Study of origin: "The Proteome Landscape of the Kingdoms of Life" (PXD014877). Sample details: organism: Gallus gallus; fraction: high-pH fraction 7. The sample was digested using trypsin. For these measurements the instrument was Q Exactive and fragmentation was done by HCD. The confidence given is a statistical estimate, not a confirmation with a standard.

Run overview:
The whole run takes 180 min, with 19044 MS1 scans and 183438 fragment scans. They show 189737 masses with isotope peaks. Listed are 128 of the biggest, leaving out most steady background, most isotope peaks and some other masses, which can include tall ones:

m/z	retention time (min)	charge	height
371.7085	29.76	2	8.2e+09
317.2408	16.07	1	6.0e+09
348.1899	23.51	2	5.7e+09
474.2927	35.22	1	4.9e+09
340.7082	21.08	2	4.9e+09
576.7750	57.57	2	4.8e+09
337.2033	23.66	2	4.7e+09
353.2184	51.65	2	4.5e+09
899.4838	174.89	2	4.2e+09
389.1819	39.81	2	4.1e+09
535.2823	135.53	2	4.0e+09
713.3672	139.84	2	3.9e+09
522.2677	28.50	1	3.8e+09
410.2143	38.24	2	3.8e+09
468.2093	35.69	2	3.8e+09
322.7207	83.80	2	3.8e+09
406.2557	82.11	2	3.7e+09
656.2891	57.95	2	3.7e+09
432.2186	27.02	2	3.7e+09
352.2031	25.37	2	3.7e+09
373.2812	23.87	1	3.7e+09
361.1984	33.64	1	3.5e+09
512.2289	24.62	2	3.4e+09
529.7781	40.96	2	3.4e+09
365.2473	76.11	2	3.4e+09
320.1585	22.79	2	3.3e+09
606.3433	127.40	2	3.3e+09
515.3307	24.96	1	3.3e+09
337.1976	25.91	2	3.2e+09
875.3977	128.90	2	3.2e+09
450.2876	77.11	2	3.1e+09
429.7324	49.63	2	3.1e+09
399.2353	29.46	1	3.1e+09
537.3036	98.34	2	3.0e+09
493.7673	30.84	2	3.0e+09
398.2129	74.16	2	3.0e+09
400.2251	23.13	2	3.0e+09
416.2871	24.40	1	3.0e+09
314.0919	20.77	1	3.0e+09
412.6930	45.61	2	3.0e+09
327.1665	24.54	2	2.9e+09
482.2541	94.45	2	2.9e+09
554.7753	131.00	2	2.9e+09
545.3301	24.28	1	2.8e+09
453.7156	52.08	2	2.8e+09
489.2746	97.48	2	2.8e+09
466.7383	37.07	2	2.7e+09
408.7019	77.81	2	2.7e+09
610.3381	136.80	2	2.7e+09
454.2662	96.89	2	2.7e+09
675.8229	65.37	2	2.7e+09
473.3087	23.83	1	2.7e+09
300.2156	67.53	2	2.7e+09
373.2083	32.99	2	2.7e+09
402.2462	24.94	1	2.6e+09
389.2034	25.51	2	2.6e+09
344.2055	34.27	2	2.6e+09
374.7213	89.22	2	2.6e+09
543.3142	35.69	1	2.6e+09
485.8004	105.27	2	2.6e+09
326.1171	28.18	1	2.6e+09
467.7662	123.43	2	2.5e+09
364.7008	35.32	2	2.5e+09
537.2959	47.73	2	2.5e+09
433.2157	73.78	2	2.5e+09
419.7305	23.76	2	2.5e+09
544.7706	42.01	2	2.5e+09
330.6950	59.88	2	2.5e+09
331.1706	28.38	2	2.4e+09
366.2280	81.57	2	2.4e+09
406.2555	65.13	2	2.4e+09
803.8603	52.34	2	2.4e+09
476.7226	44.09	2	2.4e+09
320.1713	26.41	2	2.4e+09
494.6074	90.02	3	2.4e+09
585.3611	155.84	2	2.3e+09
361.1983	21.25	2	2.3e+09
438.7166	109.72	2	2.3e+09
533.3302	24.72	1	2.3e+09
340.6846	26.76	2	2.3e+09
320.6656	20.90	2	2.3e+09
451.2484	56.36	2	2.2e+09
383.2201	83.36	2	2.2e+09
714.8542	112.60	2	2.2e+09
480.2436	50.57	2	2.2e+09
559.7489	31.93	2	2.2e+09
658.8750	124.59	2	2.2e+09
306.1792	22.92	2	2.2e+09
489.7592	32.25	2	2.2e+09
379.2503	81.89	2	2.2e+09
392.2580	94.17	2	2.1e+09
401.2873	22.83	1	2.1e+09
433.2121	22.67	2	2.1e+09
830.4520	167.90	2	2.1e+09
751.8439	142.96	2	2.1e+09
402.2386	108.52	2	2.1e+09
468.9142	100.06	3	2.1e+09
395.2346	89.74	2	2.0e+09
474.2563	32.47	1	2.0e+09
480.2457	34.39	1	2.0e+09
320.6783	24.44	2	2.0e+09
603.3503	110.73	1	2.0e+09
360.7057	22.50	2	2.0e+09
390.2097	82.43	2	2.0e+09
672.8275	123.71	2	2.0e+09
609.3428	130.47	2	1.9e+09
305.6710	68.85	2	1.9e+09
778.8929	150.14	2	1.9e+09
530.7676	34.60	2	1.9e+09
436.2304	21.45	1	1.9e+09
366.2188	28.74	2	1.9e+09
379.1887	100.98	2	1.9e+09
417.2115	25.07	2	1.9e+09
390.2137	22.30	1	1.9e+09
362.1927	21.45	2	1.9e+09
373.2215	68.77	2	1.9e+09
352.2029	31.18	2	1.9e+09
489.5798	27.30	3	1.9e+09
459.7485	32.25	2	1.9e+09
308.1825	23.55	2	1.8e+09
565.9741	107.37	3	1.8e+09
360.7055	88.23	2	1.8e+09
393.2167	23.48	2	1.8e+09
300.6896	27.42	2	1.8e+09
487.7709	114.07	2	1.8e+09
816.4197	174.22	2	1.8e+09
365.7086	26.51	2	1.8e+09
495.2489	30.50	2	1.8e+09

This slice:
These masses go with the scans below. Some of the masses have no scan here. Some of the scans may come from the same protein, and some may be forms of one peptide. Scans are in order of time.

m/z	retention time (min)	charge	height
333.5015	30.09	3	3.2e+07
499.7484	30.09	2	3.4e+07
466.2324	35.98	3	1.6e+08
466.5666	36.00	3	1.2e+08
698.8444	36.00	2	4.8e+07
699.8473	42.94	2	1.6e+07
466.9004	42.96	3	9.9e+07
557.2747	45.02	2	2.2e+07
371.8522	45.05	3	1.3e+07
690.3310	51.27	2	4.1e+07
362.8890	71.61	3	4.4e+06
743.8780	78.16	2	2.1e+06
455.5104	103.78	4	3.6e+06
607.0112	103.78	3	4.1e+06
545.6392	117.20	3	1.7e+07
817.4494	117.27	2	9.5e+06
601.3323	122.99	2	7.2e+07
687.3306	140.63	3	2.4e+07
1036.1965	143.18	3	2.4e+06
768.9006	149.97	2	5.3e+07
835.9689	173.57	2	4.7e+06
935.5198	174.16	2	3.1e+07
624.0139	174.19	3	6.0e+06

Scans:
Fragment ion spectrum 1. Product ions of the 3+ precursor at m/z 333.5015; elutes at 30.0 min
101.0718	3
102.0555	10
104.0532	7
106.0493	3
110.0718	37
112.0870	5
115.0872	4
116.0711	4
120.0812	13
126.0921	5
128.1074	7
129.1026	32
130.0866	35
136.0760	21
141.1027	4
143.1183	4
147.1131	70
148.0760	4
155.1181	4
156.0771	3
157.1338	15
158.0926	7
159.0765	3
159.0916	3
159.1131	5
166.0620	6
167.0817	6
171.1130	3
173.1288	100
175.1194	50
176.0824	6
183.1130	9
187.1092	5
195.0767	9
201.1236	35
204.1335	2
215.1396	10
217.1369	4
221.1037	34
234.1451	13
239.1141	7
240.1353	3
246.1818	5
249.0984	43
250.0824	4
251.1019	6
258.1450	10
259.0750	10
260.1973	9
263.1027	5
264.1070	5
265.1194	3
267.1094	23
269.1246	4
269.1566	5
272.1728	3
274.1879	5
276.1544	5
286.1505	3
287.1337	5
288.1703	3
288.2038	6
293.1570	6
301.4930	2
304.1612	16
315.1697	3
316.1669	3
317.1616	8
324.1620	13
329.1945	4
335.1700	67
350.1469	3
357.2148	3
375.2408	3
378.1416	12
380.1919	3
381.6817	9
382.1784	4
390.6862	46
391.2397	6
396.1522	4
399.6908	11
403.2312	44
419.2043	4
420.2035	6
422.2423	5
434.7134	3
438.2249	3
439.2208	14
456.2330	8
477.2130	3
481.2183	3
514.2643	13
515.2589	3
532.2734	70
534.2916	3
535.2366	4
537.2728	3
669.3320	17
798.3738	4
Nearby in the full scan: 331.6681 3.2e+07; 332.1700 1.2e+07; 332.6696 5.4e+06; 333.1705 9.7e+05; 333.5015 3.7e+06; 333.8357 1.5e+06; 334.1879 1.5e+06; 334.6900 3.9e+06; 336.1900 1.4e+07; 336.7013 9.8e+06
Match: SLEHEVER
Confidence: confident, 99%
From: Kinectin (KTN1, Q90631)
What each peak is:
- a2+, 173.1288
- y4+, 532.2734
- y5++, 335.1700
- y1+, 175.1194
- y6-H2O++, 390.6862
- y3+, 403.2312
- internal EH-H2O, 249.0984
- immonium H, 110.0718
- b2+, 201.1236
- internal EH, 267.1094
- y5+, 669.3320
- y2+, 304.1612
- y4-H2O+, 514.2643
- internal EHE-H2O, 378.1416
- y6++, 399.6908
- immonium E, 102.0555
- b2-H2O+, 183.1130
- y7++, 456.2330
- internal EH-CO, 239.1141
- y1-NH3+, 158.0926
- immonium R-NH3, 112.0870
- y2-NH3+, 287.1337
- internal EHE, 396.1522
- y6+, 798.3738
- y2-H2O+, 286.1505
- internal LEH, 380.1919

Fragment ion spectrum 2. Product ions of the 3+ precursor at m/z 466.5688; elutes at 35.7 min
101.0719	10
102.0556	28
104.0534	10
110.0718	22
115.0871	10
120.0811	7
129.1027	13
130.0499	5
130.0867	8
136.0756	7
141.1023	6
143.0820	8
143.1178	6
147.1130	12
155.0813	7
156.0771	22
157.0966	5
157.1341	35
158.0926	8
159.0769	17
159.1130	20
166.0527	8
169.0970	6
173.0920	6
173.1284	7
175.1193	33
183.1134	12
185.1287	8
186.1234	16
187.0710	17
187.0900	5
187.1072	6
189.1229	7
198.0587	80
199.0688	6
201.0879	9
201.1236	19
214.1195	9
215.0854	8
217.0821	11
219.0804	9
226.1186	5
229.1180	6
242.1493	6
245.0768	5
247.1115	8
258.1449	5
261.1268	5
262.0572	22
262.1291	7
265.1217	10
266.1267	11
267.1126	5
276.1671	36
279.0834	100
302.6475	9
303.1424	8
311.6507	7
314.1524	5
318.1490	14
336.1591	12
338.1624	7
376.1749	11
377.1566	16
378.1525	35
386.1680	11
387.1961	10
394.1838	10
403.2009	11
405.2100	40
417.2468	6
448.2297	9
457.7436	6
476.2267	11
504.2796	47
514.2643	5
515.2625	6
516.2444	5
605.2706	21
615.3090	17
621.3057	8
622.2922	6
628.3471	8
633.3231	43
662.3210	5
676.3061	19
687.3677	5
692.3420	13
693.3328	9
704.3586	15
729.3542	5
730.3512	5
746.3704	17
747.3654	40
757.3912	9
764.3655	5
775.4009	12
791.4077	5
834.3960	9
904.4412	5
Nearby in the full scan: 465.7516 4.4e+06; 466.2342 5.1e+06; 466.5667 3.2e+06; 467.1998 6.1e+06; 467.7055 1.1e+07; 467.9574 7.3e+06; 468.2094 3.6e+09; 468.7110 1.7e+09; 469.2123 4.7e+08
Match: QQHVEAAEVETR isolated at M+1
Confidence: confident, 99%
From: Kinectin (KTN1, Q90631)
What each peak is:
- y4+, 504.2796
- y5+, 633.3231
- y3+, 405.2100
- y2+, 276.1671
- y1+, 175.1193
- immonium E, 102.0556
- immonium H, 110.0718
- b5-NH3+, 605.2706
- b6-NH3+, 676.3061
- y5-H2O+, 615.3090
- b3-NH3+, 377.1566
- y6+, 704.3586
- y7+, 775.4009
- b3-H2O+, 376.1749
- b4-NH3+, 476.2267
- b3+, 394.1838
- a1+, 101.0719
- y3-H2O+, 387.1961
- b5-H2O++, 302.6475
- b6+, 693.3328
- y7-H2O+, 757.3912
- y1-NH3+, 158.0926
- b5-NH3++, 303.1424
- b6-H2O++, 338.1624
- b5++, 311.6507
- b5+, 622.2922
- b7+, 764.3655
- y8+, 904.4412

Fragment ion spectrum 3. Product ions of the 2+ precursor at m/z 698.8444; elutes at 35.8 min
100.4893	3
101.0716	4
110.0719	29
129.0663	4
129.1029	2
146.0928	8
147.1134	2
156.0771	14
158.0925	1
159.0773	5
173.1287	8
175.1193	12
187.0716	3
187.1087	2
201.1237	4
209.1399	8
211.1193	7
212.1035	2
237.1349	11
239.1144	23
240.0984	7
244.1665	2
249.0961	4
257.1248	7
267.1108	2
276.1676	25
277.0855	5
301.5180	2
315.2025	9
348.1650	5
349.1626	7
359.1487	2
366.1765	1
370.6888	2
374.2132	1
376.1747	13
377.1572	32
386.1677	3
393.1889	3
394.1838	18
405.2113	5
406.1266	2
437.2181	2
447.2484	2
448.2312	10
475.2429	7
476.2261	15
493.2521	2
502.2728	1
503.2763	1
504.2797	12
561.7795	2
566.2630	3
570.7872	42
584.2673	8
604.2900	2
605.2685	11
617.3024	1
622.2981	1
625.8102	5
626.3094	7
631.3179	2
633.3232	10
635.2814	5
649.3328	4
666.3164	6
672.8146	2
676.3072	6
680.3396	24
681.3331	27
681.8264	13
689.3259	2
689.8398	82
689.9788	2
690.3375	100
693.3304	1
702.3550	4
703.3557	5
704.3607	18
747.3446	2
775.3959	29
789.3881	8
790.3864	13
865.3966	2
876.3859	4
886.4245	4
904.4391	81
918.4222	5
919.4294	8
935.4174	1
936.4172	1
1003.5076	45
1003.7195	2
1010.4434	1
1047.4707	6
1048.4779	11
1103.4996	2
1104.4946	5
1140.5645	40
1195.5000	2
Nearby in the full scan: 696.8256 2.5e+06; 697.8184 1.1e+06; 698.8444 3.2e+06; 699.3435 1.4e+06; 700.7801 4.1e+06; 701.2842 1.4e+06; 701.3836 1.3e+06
Match: QQHVEAAEVETR
Confidence: confident, 99%
From: Kinectin (KTN1, Q90631)
What each peak is:
- parent-NH3++, 690.3375
- parent-H2O++, 689.8398
- y8+, 904.4391
- y9+, 1003.5076
- y10++, 570.7872
- y10+, 1140.5645
- b3-NH3+, 377.1572
- immonium H, 110.0719
- y7+, 775.3959
- y2+, 276.1676
- b2-H2O+, 239.1144
- y6+, 704.3607
- b3+, 394.1838
- b4-NH3+, 476.2261
- b3-H2O+, 376.1747
- y4+, 504.2797
- y1+, 175.1193
- b5-NH3+, 605.2685
- internal HV, 237.1349
- y5+, 633.3232
- internal HV-CO, 209.1399
- b2+, 257.1248
- b2-NH3+, 240.0984
- y11-NH3++, 626.3094
- b4-H2O+, 475.2429
- b6-NH3+, 676.3072
- y11-H2O++, 625.8102
- internal HVE-H2O, 348.1650
- y3+, 405.2113
- b10-NH3+, 1104.4946
- a1+, 101.0716
- y8-H2O+, 886.4245
- b8-NH3+, 876.3859
- b5-H2O+, 604.2900
- b4+, 493.2521
- b7-NH3+, 747.3446
- internal HVEA, 437.2181
- y10-H2O++, 561.7795
- internal HVE, 366.1765
- b5+, 622.2981
- b6+, 693.3304
- y1-NH3+, 158.0925

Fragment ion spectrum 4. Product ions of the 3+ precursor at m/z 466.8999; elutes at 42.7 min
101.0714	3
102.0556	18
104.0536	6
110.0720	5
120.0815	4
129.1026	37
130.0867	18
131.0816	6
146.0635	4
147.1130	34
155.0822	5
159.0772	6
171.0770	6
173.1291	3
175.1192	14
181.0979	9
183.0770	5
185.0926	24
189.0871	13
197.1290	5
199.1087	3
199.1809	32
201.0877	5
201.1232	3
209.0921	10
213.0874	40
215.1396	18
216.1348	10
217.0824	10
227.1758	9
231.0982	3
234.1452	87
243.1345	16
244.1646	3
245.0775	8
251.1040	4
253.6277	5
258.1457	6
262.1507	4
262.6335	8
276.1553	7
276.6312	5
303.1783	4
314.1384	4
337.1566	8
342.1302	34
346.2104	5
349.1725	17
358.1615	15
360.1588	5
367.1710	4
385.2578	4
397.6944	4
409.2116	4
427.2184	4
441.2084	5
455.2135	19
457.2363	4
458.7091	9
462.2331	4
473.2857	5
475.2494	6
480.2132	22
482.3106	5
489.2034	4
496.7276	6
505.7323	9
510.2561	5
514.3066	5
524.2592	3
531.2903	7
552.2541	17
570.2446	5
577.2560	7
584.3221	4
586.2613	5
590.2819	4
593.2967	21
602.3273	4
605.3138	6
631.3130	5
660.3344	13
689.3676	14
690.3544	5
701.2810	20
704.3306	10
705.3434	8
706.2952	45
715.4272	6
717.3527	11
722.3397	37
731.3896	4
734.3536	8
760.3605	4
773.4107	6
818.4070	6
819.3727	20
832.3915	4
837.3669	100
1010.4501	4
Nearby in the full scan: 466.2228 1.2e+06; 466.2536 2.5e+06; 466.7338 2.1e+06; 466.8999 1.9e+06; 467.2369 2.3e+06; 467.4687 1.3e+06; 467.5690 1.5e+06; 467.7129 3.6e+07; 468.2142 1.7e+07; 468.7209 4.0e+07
Match: EREHLESELEK
Confidence: probable, 90%
From: Kinectin (KTN1, Q90631)
What each peak is:
- y1-H2O+, 129.1026
- y1+, 147.1130
- a1+, 102.0556
- y1-NH3+, 130.0867
- b4+, 552.2541
- b8++, 505.7323
- y6+, 734.3536
- y2+, 276.1553
- y2-H2O+, 258.1457
- b8-H2O++, 496.7276
- y5+, 605.3138
- b7++, 441.2084
- immonium H, 110.0720
- b4++, 276.6312
- b6++, 397.6944
- b8+, 1010.4501
- a4+, 524.2592

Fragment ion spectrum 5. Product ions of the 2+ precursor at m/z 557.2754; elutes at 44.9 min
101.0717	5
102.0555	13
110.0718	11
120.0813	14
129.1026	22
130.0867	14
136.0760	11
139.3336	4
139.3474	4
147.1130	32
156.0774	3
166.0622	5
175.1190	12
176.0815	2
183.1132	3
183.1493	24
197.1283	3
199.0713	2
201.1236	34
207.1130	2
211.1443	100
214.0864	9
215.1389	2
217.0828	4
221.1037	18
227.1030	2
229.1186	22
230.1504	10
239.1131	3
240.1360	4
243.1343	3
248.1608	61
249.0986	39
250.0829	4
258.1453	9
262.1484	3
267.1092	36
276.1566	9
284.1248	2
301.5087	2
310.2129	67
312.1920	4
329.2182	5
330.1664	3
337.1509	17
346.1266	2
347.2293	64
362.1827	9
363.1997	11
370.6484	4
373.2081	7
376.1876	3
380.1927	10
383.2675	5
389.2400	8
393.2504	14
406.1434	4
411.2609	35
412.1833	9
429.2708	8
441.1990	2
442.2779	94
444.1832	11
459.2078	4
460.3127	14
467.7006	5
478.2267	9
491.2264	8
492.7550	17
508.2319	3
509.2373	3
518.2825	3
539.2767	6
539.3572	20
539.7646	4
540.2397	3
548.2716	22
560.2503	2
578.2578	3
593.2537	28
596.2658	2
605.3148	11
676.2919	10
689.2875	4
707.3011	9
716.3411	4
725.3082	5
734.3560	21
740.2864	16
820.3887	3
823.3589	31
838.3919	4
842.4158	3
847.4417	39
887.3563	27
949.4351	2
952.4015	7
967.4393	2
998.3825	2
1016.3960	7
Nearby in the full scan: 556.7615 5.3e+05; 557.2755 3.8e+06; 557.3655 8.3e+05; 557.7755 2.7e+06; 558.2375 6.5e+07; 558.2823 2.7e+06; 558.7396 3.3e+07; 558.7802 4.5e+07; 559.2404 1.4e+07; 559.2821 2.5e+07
Relative to scan 4, this peptide measures about 285.14 Da lighter. The peaks in common include scan 4's y1+, y2+, y5+ and y6+. Moved by the same mass: that scan's b4+ to 267.1092 (b2+ here), b8+ to 725.3082 (b6+ here).
Match: EHLESELEK
Confidence: confident, 99%
From: Kinectin (KTN1, Q90631)
What each peak is:
- b2-H2O+, 249.0986
- y7+, 847.4417
- b2+, 267.1092
- y1+, 147.1130
- parent-H2O++, 548.2716
- y1-H2O+, 129.1026
- y6+, 734.3560
- y8++, 492.7550
- y1-NH3+, 130.0867
- a1+, 102.0555
- y5+, 605.3148
- immonium H, 110.0718
- b3+, 380.1927
- y2-H2O+, 258.1453
- y2+, 276.1566
- b3-H2O+, 362.1827
- b6-H2O+, 707.3011
- y3+, 389.2400
- b4-H2O+, 491.2264
- b6+, 725.3082
- y6-H2O+, 716.3411
- b7+, 838.3919
- internal LESE, 459.2078
- a2+, 239.1131
- b4+, 509.2373
- b5-H2O+, 578.2578
- b7-H2O+, 820.3887
- y4+, 518.2825
- internal LES, 330.1664
- b8-H2O+, 949.4351
- b8+, 967.4393
- internal ESE, 346.1266
- b5+, 596.2658
Likely interfering peptide: VEFM[+15.9949]DDTSR, 2+, precursor 558.24. Ions: y1+ 175.1190, b2+ 229.1186, y3+ 363.1997, b3+ 376.1876, y4+ 478.2267, y5+ 593.2537, y6+ 740.2864, y7+ 887.3563, y8+ 1016.3960

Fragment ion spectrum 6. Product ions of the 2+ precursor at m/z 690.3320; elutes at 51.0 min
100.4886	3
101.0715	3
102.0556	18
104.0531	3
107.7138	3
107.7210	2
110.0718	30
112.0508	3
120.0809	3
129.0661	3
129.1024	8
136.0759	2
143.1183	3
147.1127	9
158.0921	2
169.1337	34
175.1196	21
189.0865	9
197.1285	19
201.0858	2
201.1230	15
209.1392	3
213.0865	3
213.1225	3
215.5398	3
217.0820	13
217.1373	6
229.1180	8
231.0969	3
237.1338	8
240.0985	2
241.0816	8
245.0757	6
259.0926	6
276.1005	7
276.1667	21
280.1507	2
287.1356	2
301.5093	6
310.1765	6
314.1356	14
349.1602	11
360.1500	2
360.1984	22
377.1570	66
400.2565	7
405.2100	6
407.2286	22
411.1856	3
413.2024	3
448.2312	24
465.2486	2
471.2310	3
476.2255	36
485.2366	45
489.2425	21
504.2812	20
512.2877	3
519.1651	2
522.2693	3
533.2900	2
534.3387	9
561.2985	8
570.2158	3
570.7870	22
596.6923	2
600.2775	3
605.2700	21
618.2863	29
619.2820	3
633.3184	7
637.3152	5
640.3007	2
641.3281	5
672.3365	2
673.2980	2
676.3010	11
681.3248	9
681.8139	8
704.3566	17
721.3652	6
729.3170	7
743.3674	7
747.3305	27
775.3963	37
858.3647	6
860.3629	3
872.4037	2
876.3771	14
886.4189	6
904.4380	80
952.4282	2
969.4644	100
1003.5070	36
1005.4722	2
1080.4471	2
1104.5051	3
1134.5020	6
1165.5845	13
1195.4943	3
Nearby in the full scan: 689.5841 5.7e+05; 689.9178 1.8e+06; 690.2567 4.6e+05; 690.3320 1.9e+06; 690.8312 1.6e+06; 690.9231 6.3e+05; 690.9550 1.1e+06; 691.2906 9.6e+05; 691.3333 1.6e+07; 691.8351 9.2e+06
Compared with scan 3, this peptide measures about 17.02 Da lighter. Recurring here: scan 3's y3+, y4+, y5+, y6+, y7+, y8+, y9+ and y10++. Moved by the same mass: that scan's b2+ to 240.0985, b3+ to 377.1570, b4+ to 476.2255, b5+ to 605.2700, b6+ to 676.3010.
Match: [-17.0265]-QQHVEAAEVETR
Confidence: confident, 99%
From: Kinectin (KTN1, Q90631)
What each peak is:
- y8+, 904.4380
- b3+, 377.1570
- y7+, 775.3963
- y9+, 1003.5070
- b4+, 476.2255
- immonium H, 110.0718
- a4+, 448.2312
- y10++, 570.7870
- y2+, 276.1667
- y1+, 175.1196
- b5+, 605.2700
- y4+, 504.2812
- immonium E, 102.0556
- y6+, 704.3566
- internal VE-CO, 201.1230
- b8+, 876.3771
- b6+, 676.3010
- a3+, 349.1602
- parent-H2O++, 681.3248
- parent-NH3++, 681.8139
- internal VE, 229.1180
- internal HV, 237.1338
- y5+, 633.3184
- y8-H2O+, 886.4189
- y3+, 405.2100
- immonium Q, 101.0715
- internal HV-CO, 209.1392
- internal ET-H2O, 213.0865
- b10+, 1104.5051
- internal ET, 231.0969
- b2+, 240.0985
- internal EA, 201.0858
- y1-NH3+, 158.0921

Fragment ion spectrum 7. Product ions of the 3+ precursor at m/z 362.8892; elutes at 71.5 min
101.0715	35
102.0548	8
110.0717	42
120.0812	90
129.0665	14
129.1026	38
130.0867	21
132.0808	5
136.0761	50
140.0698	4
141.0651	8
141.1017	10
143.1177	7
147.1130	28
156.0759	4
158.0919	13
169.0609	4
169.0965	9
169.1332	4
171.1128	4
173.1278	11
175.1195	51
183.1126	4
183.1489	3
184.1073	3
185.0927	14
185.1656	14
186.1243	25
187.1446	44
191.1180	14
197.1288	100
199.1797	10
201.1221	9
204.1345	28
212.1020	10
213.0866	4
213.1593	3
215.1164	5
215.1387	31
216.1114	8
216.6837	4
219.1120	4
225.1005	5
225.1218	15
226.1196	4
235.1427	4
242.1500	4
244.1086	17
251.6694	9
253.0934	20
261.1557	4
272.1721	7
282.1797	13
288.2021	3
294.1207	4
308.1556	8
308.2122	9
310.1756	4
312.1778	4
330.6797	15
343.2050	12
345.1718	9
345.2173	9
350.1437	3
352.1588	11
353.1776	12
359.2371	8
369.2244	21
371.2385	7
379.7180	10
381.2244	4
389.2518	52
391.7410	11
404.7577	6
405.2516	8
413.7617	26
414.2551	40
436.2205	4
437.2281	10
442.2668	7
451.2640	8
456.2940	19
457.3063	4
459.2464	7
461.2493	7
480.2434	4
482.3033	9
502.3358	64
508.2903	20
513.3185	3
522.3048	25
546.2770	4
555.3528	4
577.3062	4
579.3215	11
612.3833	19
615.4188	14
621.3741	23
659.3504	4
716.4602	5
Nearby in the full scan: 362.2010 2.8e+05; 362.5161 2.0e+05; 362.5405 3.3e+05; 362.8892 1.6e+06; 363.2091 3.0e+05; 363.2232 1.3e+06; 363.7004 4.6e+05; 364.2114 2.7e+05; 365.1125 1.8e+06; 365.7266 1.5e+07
Match: ELQTLLK[+57.0215]GK
Confidence: likely, 75%
From: Kinectin (KTN1, Q90631), if the peptide is right
What each peak is:
- y4+, 502.3358
- y3+, 389.2518
- y7-NH3++, 414.2551
- y1-H2O+, 129.1026
- immonium Q, 101.0715
- a2+, 215.1387
- y2+, 204.1345
- y1+, 147.1130
- y7-H2O++, 413.7617
- y2-H2O+, 186.1243
- y1-NH3+, 130.0867
- b2-H2O+, 225.1218
- y5+, 615.4188
- y7+++, 282.1797
- y5++, 308.2122
- y4++, 251.6694
- a1+, 102.0548
- b7++, 442.2668
- y3-H2O+, 371.2385
- y6+, 716.4602

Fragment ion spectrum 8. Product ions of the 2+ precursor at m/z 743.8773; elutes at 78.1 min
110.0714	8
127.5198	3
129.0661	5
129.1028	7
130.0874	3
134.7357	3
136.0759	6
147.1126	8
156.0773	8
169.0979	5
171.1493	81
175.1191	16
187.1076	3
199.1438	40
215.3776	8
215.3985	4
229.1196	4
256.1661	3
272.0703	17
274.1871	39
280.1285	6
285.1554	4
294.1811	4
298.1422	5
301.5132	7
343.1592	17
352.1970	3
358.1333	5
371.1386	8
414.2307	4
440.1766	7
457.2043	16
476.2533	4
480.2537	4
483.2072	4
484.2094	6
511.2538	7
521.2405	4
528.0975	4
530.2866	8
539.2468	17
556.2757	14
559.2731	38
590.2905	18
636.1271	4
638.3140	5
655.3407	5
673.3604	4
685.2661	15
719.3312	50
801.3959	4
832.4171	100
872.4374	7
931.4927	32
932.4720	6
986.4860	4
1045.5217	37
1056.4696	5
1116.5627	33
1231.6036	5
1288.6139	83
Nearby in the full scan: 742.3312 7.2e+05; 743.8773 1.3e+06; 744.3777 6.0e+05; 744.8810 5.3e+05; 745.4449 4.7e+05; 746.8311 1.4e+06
Match: VVGDANVIENSDVR
Confidence: confident, 99%
From: Kinectin (KTN1, Q90631)
What each peak is:
- y7+, 832.4171
- y12+, 1288.6139
- a2+, 171.1493
- y6+, 719.3312
- b2+, 199.1438
- y2+, 274.1871
- y9+, 1045.5217
- y10+, 1116.5627
- y8+, 931.4927
- y5+, 590.2905
- internal VGDA, 343.1592
- b6-NH3+, 539.2468
- y1+, 175.1191
- b6+, 556.2757
- y11+, 1231.6036
- b7-NH3+, 638.3140
- internal GDAN, 358.1333
- b7+, 655.3407
- internal ANV, 285.1554
- b3+, 256.1661

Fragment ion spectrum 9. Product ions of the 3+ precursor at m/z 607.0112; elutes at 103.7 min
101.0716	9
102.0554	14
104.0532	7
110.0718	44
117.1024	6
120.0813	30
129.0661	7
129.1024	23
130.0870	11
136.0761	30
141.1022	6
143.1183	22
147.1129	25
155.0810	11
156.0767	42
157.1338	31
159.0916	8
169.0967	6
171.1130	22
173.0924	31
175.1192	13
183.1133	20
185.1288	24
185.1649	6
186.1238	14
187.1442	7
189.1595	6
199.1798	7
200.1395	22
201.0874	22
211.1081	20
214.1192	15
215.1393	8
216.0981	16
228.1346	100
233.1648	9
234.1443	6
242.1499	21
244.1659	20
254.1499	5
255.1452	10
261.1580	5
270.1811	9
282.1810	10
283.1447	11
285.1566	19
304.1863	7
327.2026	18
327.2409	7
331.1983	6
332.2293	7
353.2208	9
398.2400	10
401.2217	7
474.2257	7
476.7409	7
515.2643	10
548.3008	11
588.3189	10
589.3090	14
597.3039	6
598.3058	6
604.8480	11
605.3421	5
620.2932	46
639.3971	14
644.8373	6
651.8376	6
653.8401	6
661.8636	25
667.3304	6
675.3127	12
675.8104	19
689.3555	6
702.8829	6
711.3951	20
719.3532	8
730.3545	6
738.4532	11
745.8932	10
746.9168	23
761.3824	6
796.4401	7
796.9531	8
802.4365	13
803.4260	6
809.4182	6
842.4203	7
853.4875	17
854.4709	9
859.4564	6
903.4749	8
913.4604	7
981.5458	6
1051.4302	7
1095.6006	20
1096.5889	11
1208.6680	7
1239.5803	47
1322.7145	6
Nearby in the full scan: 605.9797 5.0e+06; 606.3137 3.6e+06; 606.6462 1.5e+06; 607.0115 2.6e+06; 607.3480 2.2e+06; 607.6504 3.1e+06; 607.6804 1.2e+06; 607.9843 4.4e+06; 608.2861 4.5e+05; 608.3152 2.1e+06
Match: LNVAVNLNQDVGHLK[+57.0215]K
Confidence: probable, 85%
From: Kinectin (KTN1, Q90631)
What each peak is:
- b2+, 228.1346
- immonium H, 110.0718
- y11++, 661.8636
- y1+, 147.1129
- y13++, 746.9168
- y1-H2O+, 129.1024
- a2+, 200.1395
- y9+, 1095.6006
- b2-NH3+, 211.1081
- y12++, 711.3951
- internal NVA, 285.1566
- b3+, 327.2026
- y7+, 853.4875
- y5+, 639.3971
- y1-NH3+, 130.0870
- y6+, 738.4532
- y10++, 604.8480
- y9++, 548.3008
- b4+, 398.2400
- internal VAV, 270.1811
- immonium Q, 101.0716
- y10+, 1208.6680
- y14++, 796.4401
- y2+, 332.2293
- y11+, 1322.7145
- y8+, 981.5458
- y12-NH3++, 702.8829

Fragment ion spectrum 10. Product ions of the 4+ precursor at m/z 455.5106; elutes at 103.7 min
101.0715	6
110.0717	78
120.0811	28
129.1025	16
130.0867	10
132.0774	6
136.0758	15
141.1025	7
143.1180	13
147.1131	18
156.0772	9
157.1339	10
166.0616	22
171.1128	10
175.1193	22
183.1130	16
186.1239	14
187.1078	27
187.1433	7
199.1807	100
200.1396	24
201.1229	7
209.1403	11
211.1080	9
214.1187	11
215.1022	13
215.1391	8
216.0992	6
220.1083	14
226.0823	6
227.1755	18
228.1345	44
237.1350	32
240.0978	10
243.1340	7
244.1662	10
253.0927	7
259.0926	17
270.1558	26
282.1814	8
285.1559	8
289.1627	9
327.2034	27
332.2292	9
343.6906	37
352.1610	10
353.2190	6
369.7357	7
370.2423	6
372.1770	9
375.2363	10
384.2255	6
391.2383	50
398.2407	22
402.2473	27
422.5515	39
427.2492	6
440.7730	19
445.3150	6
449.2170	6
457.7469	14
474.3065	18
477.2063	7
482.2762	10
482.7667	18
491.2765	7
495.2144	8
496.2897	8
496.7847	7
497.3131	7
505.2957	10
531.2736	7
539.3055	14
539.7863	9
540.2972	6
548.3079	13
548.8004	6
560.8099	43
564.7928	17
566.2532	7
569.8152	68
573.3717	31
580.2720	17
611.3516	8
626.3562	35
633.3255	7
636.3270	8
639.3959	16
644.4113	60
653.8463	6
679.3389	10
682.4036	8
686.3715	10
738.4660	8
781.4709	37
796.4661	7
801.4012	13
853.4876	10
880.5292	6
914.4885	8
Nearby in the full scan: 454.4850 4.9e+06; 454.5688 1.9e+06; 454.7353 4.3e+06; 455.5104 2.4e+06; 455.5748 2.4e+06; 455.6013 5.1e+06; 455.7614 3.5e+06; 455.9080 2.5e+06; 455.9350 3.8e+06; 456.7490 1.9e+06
Same neutral mass as scan 9, in a different charge state and at about the same time. Recurring here: scan 9's b2+, b3+, b4+, y1+, y2+, y5+, y6+ and y7+.
Match: LNVAVNLNQDVGHLK[+57.0215]K
Confidence: likely, 75%
From: Kinectin (KTN1, Q90631), if the peptide is right
What each peak is:
- immonium H, 110.0717
- b2+, 228.1345
- b3+, 327.2034
- a2+, 200.1396
- b4+, 398.2407
- y8-NH3++, 482.7667
- y1+, 147.1131
- y1-H2O+, 129.1025
- y5+, 639.3959
- y8-H2O++, 482.2762
- y7+, 853.4876
- y1-NH3+, 130.0867
- y2+, 332.2292
- b2-NH3+, 211.1080
- y9-NH3++, 539.7863
- b6+, 611.3516
- y6+, 738.4660
- internal NVA, 285.1559
- b5+, 497.3131
- y6++, 369.7357
- y8++, 491.2765
- internal NVAV, 384.2255
- immonium Q, 101.0715
- y7++, 427.2492
- y3+, 445.3150

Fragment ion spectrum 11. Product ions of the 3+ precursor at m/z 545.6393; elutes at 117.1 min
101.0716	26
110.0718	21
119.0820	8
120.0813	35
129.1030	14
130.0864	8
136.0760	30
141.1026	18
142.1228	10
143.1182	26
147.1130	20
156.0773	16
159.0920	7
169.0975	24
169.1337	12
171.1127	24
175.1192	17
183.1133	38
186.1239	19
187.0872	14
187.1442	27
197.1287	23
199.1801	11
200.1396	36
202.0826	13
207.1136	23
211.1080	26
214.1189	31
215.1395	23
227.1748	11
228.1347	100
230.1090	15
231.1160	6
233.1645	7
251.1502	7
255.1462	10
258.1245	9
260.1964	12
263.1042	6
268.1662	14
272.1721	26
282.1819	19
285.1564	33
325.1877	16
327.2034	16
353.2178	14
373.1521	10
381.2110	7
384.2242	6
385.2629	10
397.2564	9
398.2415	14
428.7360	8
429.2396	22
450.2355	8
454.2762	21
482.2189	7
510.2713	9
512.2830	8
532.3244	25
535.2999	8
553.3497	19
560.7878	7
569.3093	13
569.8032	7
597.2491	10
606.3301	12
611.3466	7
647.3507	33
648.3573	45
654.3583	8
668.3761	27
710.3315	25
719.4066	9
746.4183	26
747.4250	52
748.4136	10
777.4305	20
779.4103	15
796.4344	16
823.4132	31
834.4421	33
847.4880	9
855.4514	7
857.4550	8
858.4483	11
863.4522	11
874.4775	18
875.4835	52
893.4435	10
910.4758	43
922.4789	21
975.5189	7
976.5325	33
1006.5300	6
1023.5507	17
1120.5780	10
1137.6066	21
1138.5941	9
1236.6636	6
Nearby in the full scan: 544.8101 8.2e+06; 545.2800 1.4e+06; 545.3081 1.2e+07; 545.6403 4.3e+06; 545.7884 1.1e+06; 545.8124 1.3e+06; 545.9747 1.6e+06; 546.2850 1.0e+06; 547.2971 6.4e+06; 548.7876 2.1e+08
Match: LNVAVNLNQDVGHLK isolated at M+1
Confidence: confident, 99%
From: Kinectin (KTN1, Q90631)
What each peak is:
- b2+, 228.1347
- y8+, 910.4758
- a2+, 200.1396
- internal NVA, 285.1564
- y6+, 668.3761
- b2-NH3+, 211.1080
- immonium Q, 101.0716
- immonium H, 110.0718
- y10+, 1137.6066
- y4+, 454.2762
- y1+, 147.1130
- y5+, 553.3497
- y9+, 1023.5507
- y7+, 796.4344
- b3+, 327.2034
- y7-NH3+, 779.4103
- y1-H2O+, 129.1030
- b4+, 398.2415
- y10++, 569.3093
- y2+, 260.1964
- y10-NH3+, 1120.5780
- y8-NH3+, 893.4435
- y3+, 397.2564
- y1-NH3+, 130.0864
- y12++, 654.3583
- y9++, 512.2830
- y10-NH3++, 560.7878
- b4-NH3+, 381.2110
- b6+, 611.3466
- internal NVAV, 384.2242
- y11+, 1236.6636
- y9-NH3+, 1006.5300

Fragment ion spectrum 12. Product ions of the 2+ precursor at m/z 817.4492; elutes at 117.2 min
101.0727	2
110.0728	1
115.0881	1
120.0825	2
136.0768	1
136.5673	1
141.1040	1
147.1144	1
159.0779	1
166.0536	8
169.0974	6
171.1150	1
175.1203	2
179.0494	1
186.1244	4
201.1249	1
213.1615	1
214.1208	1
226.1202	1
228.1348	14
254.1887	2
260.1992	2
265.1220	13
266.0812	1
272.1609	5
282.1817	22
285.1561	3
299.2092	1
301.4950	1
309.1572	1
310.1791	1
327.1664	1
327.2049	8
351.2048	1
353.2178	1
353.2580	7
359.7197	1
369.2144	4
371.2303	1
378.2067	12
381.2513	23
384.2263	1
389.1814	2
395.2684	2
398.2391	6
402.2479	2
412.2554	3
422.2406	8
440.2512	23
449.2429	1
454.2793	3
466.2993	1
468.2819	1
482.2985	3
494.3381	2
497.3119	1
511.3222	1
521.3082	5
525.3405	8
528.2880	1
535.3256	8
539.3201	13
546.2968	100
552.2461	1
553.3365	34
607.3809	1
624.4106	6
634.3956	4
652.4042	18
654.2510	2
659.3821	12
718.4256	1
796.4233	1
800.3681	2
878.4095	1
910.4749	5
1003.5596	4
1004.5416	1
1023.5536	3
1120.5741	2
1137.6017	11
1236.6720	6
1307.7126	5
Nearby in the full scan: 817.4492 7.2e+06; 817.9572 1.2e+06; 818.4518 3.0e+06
Compared with scan 9, this peptide measures about 185.13 Da lighter. Shared peaks include scan 9's b2+, b3+, b4+ and y1+. Moved by the same mass: that scan's y5+ to 454.2793 (y4+ here), y6+ to 553.3365 (y5+ here), y8+ to 796.4233 (y7+ here), y9+ to 910.4749 (y8+ here), y10+ to 1023.5536 (y9+ here).
Match: LNVAVNLNQDVGHLK
Confidence: probable, 90%
From: Kinectin (KTN1, Q90631)
What each peak is:
- y5+, 553.3365
- b2+, 228.1348
- y10+, 1137.6017
- b3+, 327.2049
- y11+, 1236.6720
- b4+, 398.2391
- y12+, 1307.7126
- y8+, 910.4749
- y4+, 454.2793
- internal NVA, 285.1561
- y9+, 1023.5536
- y10-NH3+, 1120.5741
- immonium Q, 101.0727
- y2+, 260.1992
- internal NVAV, 384.2263
- immonium H, 110.0728
- y1+, 147.1144
- b5+, 497.3119
- a3+, 299.2092
- b3-NH3+, 310.1791
- y7+, 796.4233

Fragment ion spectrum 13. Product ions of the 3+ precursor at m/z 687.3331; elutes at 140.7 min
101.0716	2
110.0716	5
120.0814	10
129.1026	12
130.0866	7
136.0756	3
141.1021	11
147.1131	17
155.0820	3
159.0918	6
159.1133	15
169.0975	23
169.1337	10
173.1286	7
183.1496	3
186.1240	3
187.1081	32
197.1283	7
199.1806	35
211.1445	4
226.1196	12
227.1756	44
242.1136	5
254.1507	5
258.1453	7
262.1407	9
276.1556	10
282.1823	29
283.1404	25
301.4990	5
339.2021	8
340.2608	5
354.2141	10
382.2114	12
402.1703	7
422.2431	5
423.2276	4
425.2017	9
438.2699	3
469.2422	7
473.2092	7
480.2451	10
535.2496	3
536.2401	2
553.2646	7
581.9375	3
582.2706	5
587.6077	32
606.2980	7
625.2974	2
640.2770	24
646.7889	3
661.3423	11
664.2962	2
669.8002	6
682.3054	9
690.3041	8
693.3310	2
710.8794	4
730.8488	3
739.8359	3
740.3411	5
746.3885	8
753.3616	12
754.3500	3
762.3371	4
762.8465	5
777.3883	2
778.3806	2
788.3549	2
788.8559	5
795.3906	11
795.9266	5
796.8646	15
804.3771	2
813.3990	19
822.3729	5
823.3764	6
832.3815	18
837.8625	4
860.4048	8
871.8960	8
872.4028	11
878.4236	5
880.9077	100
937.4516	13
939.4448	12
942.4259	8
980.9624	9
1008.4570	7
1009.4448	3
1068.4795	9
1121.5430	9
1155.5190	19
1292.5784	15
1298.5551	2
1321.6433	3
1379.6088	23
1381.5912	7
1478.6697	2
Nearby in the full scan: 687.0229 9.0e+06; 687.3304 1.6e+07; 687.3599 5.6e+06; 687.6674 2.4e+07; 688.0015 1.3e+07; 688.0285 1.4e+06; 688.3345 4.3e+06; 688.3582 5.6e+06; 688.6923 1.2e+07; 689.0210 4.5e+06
Match: VSLPANVSHSEWIC[+57.0215]GFEK
Confidence: confident, 99%
From: Kinectin (KTN1, Q90631)
What each peak is:
- y15++, 880.9077
- y15+++, 587.6077
- b2+, 187.1081
- b3-H2O+, 282.1823
- internal PAN, 283.1404
- y5+, 640.2770
- b2-H2O+, 169.0975
- y11+, 1379.6088
- y9+, 1155.5190
- y14++, 832.3815
- y1+, 147.1131
- y10+, 1292.5784
- y13++, 796.8646
- a2+, 159.1133
- y16++, 937.4516
- y7+, 939.4448
- internal PANV, 382.2114
- y6+, 753.3616
- y1-H2O+, 129.1026
- y15-NH3++, 872.4028
- y4+, 480.2451
- immonium F, 120.0814
- y2+, 276.1556
- y8+, 1068.4795
- y17++, 980.9624
- y15-H2O++, 871.8960
- y11++, 690.3041
- y2-H2O+, 258.1453
- internal PANVS, 469.2422
- internal PANVSH, 606.2980
- y1-NH3+, 130.0866
- y14-H2O++, 823.3764
- immonium W, 159.0918
- immonium H, 110.0716
- y3+, 423.2276
- internal LP, 211.1445
- y12++, 739.8359
- internal LP-CO, 183.1496
- y10++, 646.7889
- y12+, 1478.6697
- y13-NH3++, 788.3549

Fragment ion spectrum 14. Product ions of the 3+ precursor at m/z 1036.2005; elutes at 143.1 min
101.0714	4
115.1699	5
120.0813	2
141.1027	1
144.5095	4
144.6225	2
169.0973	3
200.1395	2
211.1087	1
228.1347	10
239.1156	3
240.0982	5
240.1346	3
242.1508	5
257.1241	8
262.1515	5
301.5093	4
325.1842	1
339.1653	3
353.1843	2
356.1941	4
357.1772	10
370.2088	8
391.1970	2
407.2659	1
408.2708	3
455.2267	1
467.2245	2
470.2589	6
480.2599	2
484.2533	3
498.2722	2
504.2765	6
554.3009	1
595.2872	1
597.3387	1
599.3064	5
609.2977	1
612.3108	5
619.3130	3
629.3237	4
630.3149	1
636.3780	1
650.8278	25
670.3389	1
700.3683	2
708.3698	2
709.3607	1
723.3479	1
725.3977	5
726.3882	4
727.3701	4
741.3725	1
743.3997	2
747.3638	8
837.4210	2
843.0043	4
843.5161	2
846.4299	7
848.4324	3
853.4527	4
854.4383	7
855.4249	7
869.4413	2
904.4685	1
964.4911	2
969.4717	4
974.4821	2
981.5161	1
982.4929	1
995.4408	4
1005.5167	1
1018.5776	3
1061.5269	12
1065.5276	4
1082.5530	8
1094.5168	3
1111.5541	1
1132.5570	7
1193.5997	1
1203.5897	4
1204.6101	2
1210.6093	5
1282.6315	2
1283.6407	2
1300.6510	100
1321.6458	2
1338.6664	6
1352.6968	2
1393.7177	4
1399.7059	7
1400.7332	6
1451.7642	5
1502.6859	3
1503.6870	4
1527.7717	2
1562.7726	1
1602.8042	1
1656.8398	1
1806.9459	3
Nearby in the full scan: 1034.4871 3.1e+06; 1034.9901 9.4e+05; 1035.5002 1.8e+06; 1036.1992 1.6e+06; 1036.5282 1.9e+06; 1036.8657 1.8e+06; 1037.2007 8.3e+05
Match: VQELEQQNLQQLQQVPAASQVQDLESR
Confidence: confident, 99%
From: Kinectin (KTN1, Q90631)
What each peak is:
- y12+, 1300.6510
- y12++, 650.8278
- y9+, 1061.5269
- b3+, 357.1772
- b2+, 228.1347
- internal QQ, 257.1241
- b9+, 1082.5530
- y6+, 747.3638
- internal LQQ, 370.2088
- b7+, 855.4249
- y7+, 846.4299
- y10+, 1132.5570
- y13+, 1399.7059
- b4+, 470.2589
- b11+, 1338.6664
- y4+, 504.2765
- b10+, 1210.6093
- b5+, 599.3064
- y2+, 262.1515
- b12+, 1451.7642
- internal LQ, 242.1508
- immonium Q, 101.0714
- b6+, 727.3701
- internal QNL, 356.1941
- b8+, 969.4717
- y11+, 1203.5897
- b9-NH3+, 1065.5276
- internal PAA, 240.1346
- internal PA, 169.0973
- internal QQNL, 484.2533
- y5+, 619.3130
- b3-H2O+, 339.1653
- b15+, 1806.9459
- a2+, 200.1395
- y8+, 974.4821
- y12-NH3+, 1283.6407
- y14+, 1527.7717
- y13++, 700.3683
- y3+, 391.1970
- b7-H2O+, 837.4210
- y12-H2O+, 1282.6315
- b11-NH3+, 1321.6458
- internal PAASQ, 455.2267
- internal PA-CO, 141.1027
- b10-NH3+, 1193.5997
- b6-H2O+, 709.3607
- b2-NH3+, 211.1087
- b13-NH3+, 1562.7726

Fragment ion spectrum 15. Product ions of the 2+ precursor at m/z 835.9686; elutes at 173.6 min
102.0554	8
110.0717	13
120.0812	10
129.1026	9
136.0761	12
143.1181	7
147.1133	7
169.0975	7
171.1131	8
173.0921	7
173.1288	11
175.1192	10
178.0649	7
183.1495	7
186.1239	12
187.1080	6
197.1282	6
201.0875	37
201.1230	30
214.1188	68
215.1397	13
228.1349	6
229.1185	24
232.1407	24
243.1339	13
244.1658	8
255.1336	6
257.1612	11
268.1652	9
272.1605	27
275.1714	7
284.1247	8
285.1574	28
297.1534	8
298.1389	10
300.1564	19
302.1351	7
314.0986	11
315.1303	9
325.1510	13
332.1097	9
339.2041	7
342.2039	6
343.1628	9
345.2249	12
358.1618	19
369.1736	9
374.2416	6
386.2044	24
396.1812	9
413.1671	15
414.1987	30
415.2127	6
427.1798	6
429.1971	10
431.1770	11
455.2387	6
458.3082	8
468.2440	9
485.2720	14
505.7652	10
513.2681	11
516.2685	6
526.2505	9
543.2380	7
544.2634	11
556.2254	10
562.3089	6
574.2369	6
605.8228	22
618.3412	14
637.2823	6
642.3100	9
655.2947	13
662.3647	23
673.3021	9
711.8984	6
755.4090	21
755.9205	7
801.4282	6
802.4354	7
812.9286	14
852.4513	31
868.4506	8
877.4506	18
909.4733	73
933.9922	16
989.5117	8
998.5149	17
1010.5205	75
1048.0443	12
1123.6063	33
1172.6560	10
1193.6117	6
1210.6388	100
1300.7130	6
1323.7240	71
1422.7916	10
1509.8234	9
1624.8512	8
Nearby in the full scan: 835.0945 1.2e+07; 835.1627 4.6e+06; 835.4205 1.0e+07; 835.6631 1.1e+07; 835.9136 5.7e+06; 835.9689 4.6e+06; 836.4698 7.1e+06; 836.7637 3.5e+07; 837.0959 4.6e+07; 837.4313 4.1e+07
Match: SLAVQSEELLQVVAGK
Confidence: likely, 80%
From: Kinectin (KTN1, Q90631), if the peptide is right
What each peak is:
- b2+, 201.1230
- b3+, 272.1605
- y2-H2O+, 186.1239
- y3-H2O+, 257.1612
- a2+, 173.1288
- y11+, 1172.6560
- y1-H2O+, 129.1026
- a3+, 244.1658
- immonium E, 102.0554
- y1+, 147.1133
- y3+, 275.1714
- y2-NH3+, 187.1080
- y4+, 374.2416
- y12+, 1300.7130

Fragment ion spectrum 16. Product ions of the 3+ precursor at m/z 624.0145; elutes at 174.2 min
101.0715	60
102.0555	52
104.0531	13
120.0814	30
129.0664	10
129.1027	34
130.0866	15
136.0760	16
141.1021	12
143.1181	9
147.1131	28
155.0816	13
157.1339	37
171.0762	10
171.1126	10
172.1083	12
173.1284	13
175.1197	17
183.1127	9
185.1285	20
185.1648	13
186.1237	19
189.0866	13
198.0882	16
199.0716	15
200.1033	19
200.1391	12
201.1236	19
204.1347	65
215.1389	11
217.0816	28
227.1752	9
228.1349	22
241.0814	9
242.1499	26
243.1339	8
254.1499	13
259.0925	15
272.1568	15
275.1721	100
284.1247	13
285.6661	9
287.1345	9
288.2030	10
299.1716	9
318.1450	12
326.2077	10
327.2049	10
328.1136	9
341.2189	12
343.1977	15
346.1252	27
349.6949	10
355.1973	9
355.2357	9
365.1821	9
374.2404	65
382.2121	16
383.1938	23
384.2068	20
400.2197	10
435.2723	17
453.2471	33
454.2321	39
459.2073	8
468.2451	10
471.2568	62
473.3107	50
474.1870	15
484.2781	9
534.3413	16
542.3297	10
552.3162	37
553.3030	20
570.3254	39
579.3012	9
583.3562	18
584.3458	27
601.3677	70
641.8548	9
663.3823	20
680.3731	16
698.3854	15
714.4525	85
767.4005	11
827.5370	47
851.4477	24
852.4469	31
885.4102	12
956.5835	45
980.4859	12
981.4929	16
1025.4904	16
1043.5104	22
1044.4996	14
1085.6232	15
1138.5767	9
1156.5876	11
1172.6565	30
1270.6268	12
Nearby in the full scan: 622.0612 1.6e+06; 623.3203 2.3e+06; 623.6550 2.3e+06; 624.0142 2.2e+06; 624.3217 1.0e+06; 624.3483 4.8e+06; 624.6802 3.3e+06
Match: QASLAVQSEELLQVVAGK
Confidence: confident, 99%
From: Kinectin (KTN1, Q90631)
What each peak is:
- y3+, 275.1721
- y7+, 714.4525
- y6+, 601.3677
- y2+, 204.1347
- y4+, 374.2404
- b5+, 471.2568
- a1+, 101.0715
- immonium E, 102.0555
- y5+, 473.3107
- y8+, 827.5370
- y9+, 956.5835
- b5-NH3+, 454.2321
- b6+, 570.3254
- b6-H2O+, 552.3162
- internal LA-CO, 157.1339
- y1-H2O+, 129.1027
- b5-H2O+, 453.2471
- y11+, 1172.6565
- internal SE, 217.0816
- y1+, 147.1131
- y6-NH3+, 584.3458
- internal SEE, 346.1252
- internal LQ, 242.1499
- b4-NH3+, 383.1938
- internal VQ, 228.1349
- b10+, 1043.5104
- internal LA, 185.1285
- b6-NH3+, 553.3030
- y2-H2O+, 186.1237
- b2+, 200.1033
- internal SL, 201.1236
- b10-H2O+, 1025.4904
- b4-H2O+, 382.2121
- b7-H2O+, 680.3731
- b7+, 698.3854
- internal SE-H2O, 199.0716
- internal ASLA, 343.1977
- y1-NH3+, 130.0866
- y10+, 1085.6232
- internal EE, 259.0925
- internal QSEE, 474.1870
- internal SE-CO, 189.0866
- internal SL-CO, 173.1284
- internal LQV, 341.2189
- internal VQ-CO, 200.1391
- a2+, 172.1083
- b8-H2O+, 767.4005
- internal EL-CO, 215.1389
- b11+, 1156.5876
- a6+, 542.3297
- internal AV, 171.1126
- internal AG, 129.0664
- internal QVV, 327.2049
- b4+, 400.2197
- internal AV-CO, 143.1181
- b11-H2O+, 1138.5767
- y12-H2O++, 641.8548
- internal SL-H2O, 183.1127
- internal LL, 227.1752
- b3+, 287.1345
- internal EE-H2O, 241.0814
- internal LLQ, 355.2357
- internal AVQ, 299.1716
- internal SEE-H2O, 328.1136
- internal ELLQ, 484.2781
- internal EL, 243.1339
- internal SEEL, 459.2073

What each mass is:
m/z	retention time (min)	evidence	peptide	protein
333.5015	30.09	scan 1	SLEHEVER	KTN1
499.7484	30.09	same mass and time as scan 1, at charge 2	SLEHEVER	KTN1
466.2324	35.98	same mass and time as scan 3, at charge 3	QQHVEAAEVETR	KTN1
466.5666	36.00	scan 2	QQHVEAAEVETR isolated at M+1	KTN1
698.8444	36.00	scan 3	QQHVEAAEVETR	KTN1
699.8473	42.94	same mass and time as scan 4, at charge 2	EREHLESELEK	KTN1
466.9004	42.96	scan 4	EREHLESELEK	KTN1
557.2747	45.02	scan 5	EHLESELEK	KTN1
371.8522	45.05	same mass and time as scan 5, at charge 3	EHLESELEK	KTN1
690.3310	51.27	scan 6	[-17.0265]-QQHVEAAEVETR	KTN1
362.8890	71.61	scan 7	ELQTLLK[+57.0215]GK (uncertain)	KTN1, if the peptide is right
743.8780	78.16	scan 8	VVGDANVIENSDVR	KTN1
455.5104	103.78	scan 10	LNVAVNLNQDVGHLK[+57.0215]K (uncertain)	KTN1, if the peptide is right
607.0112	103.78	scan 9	LNVAVNLNQDVGHLK[+57.0215]K	KTN1
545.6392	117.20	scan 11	LNVAVNLNQDVGHLK isolated at M+1	KTN1
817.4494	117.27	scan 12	LNVAVNLNQDVGHLK	KTN1
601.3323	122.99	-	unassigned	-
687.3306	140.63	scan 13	VSLPANVSHSEWIC[+57.0215]GFEK	KTN1
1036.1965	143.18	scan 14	VQELEQQNLQQLQQVPAASQVQDLESR	KTN1
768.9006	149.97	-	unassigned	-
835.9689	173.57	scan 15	SLAVQSEELLQVVAGK (uncertain)	KTN1, if the peptide is right
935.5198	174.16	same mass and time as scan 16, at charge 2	QASLAVQSEELLQVVAGK	KTN1
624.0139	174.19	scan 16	QASLAVQSEELLQVVAGK	KTN1

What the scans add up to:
- Scans 1, 2, 3, 4, 5, 6, 8, 9, 11, 12, 13, 14 and 16: 10 peptides of Kinectin (KTN1, Q90631). These scans cover residues 914-940, 993-1010, 1068-1079, 1089-1106, 1190-1197, 1211-1221, 1306-1319 and 1329-1344 of its 1364 residues. Scans 7, 10 and 15 may belong here too.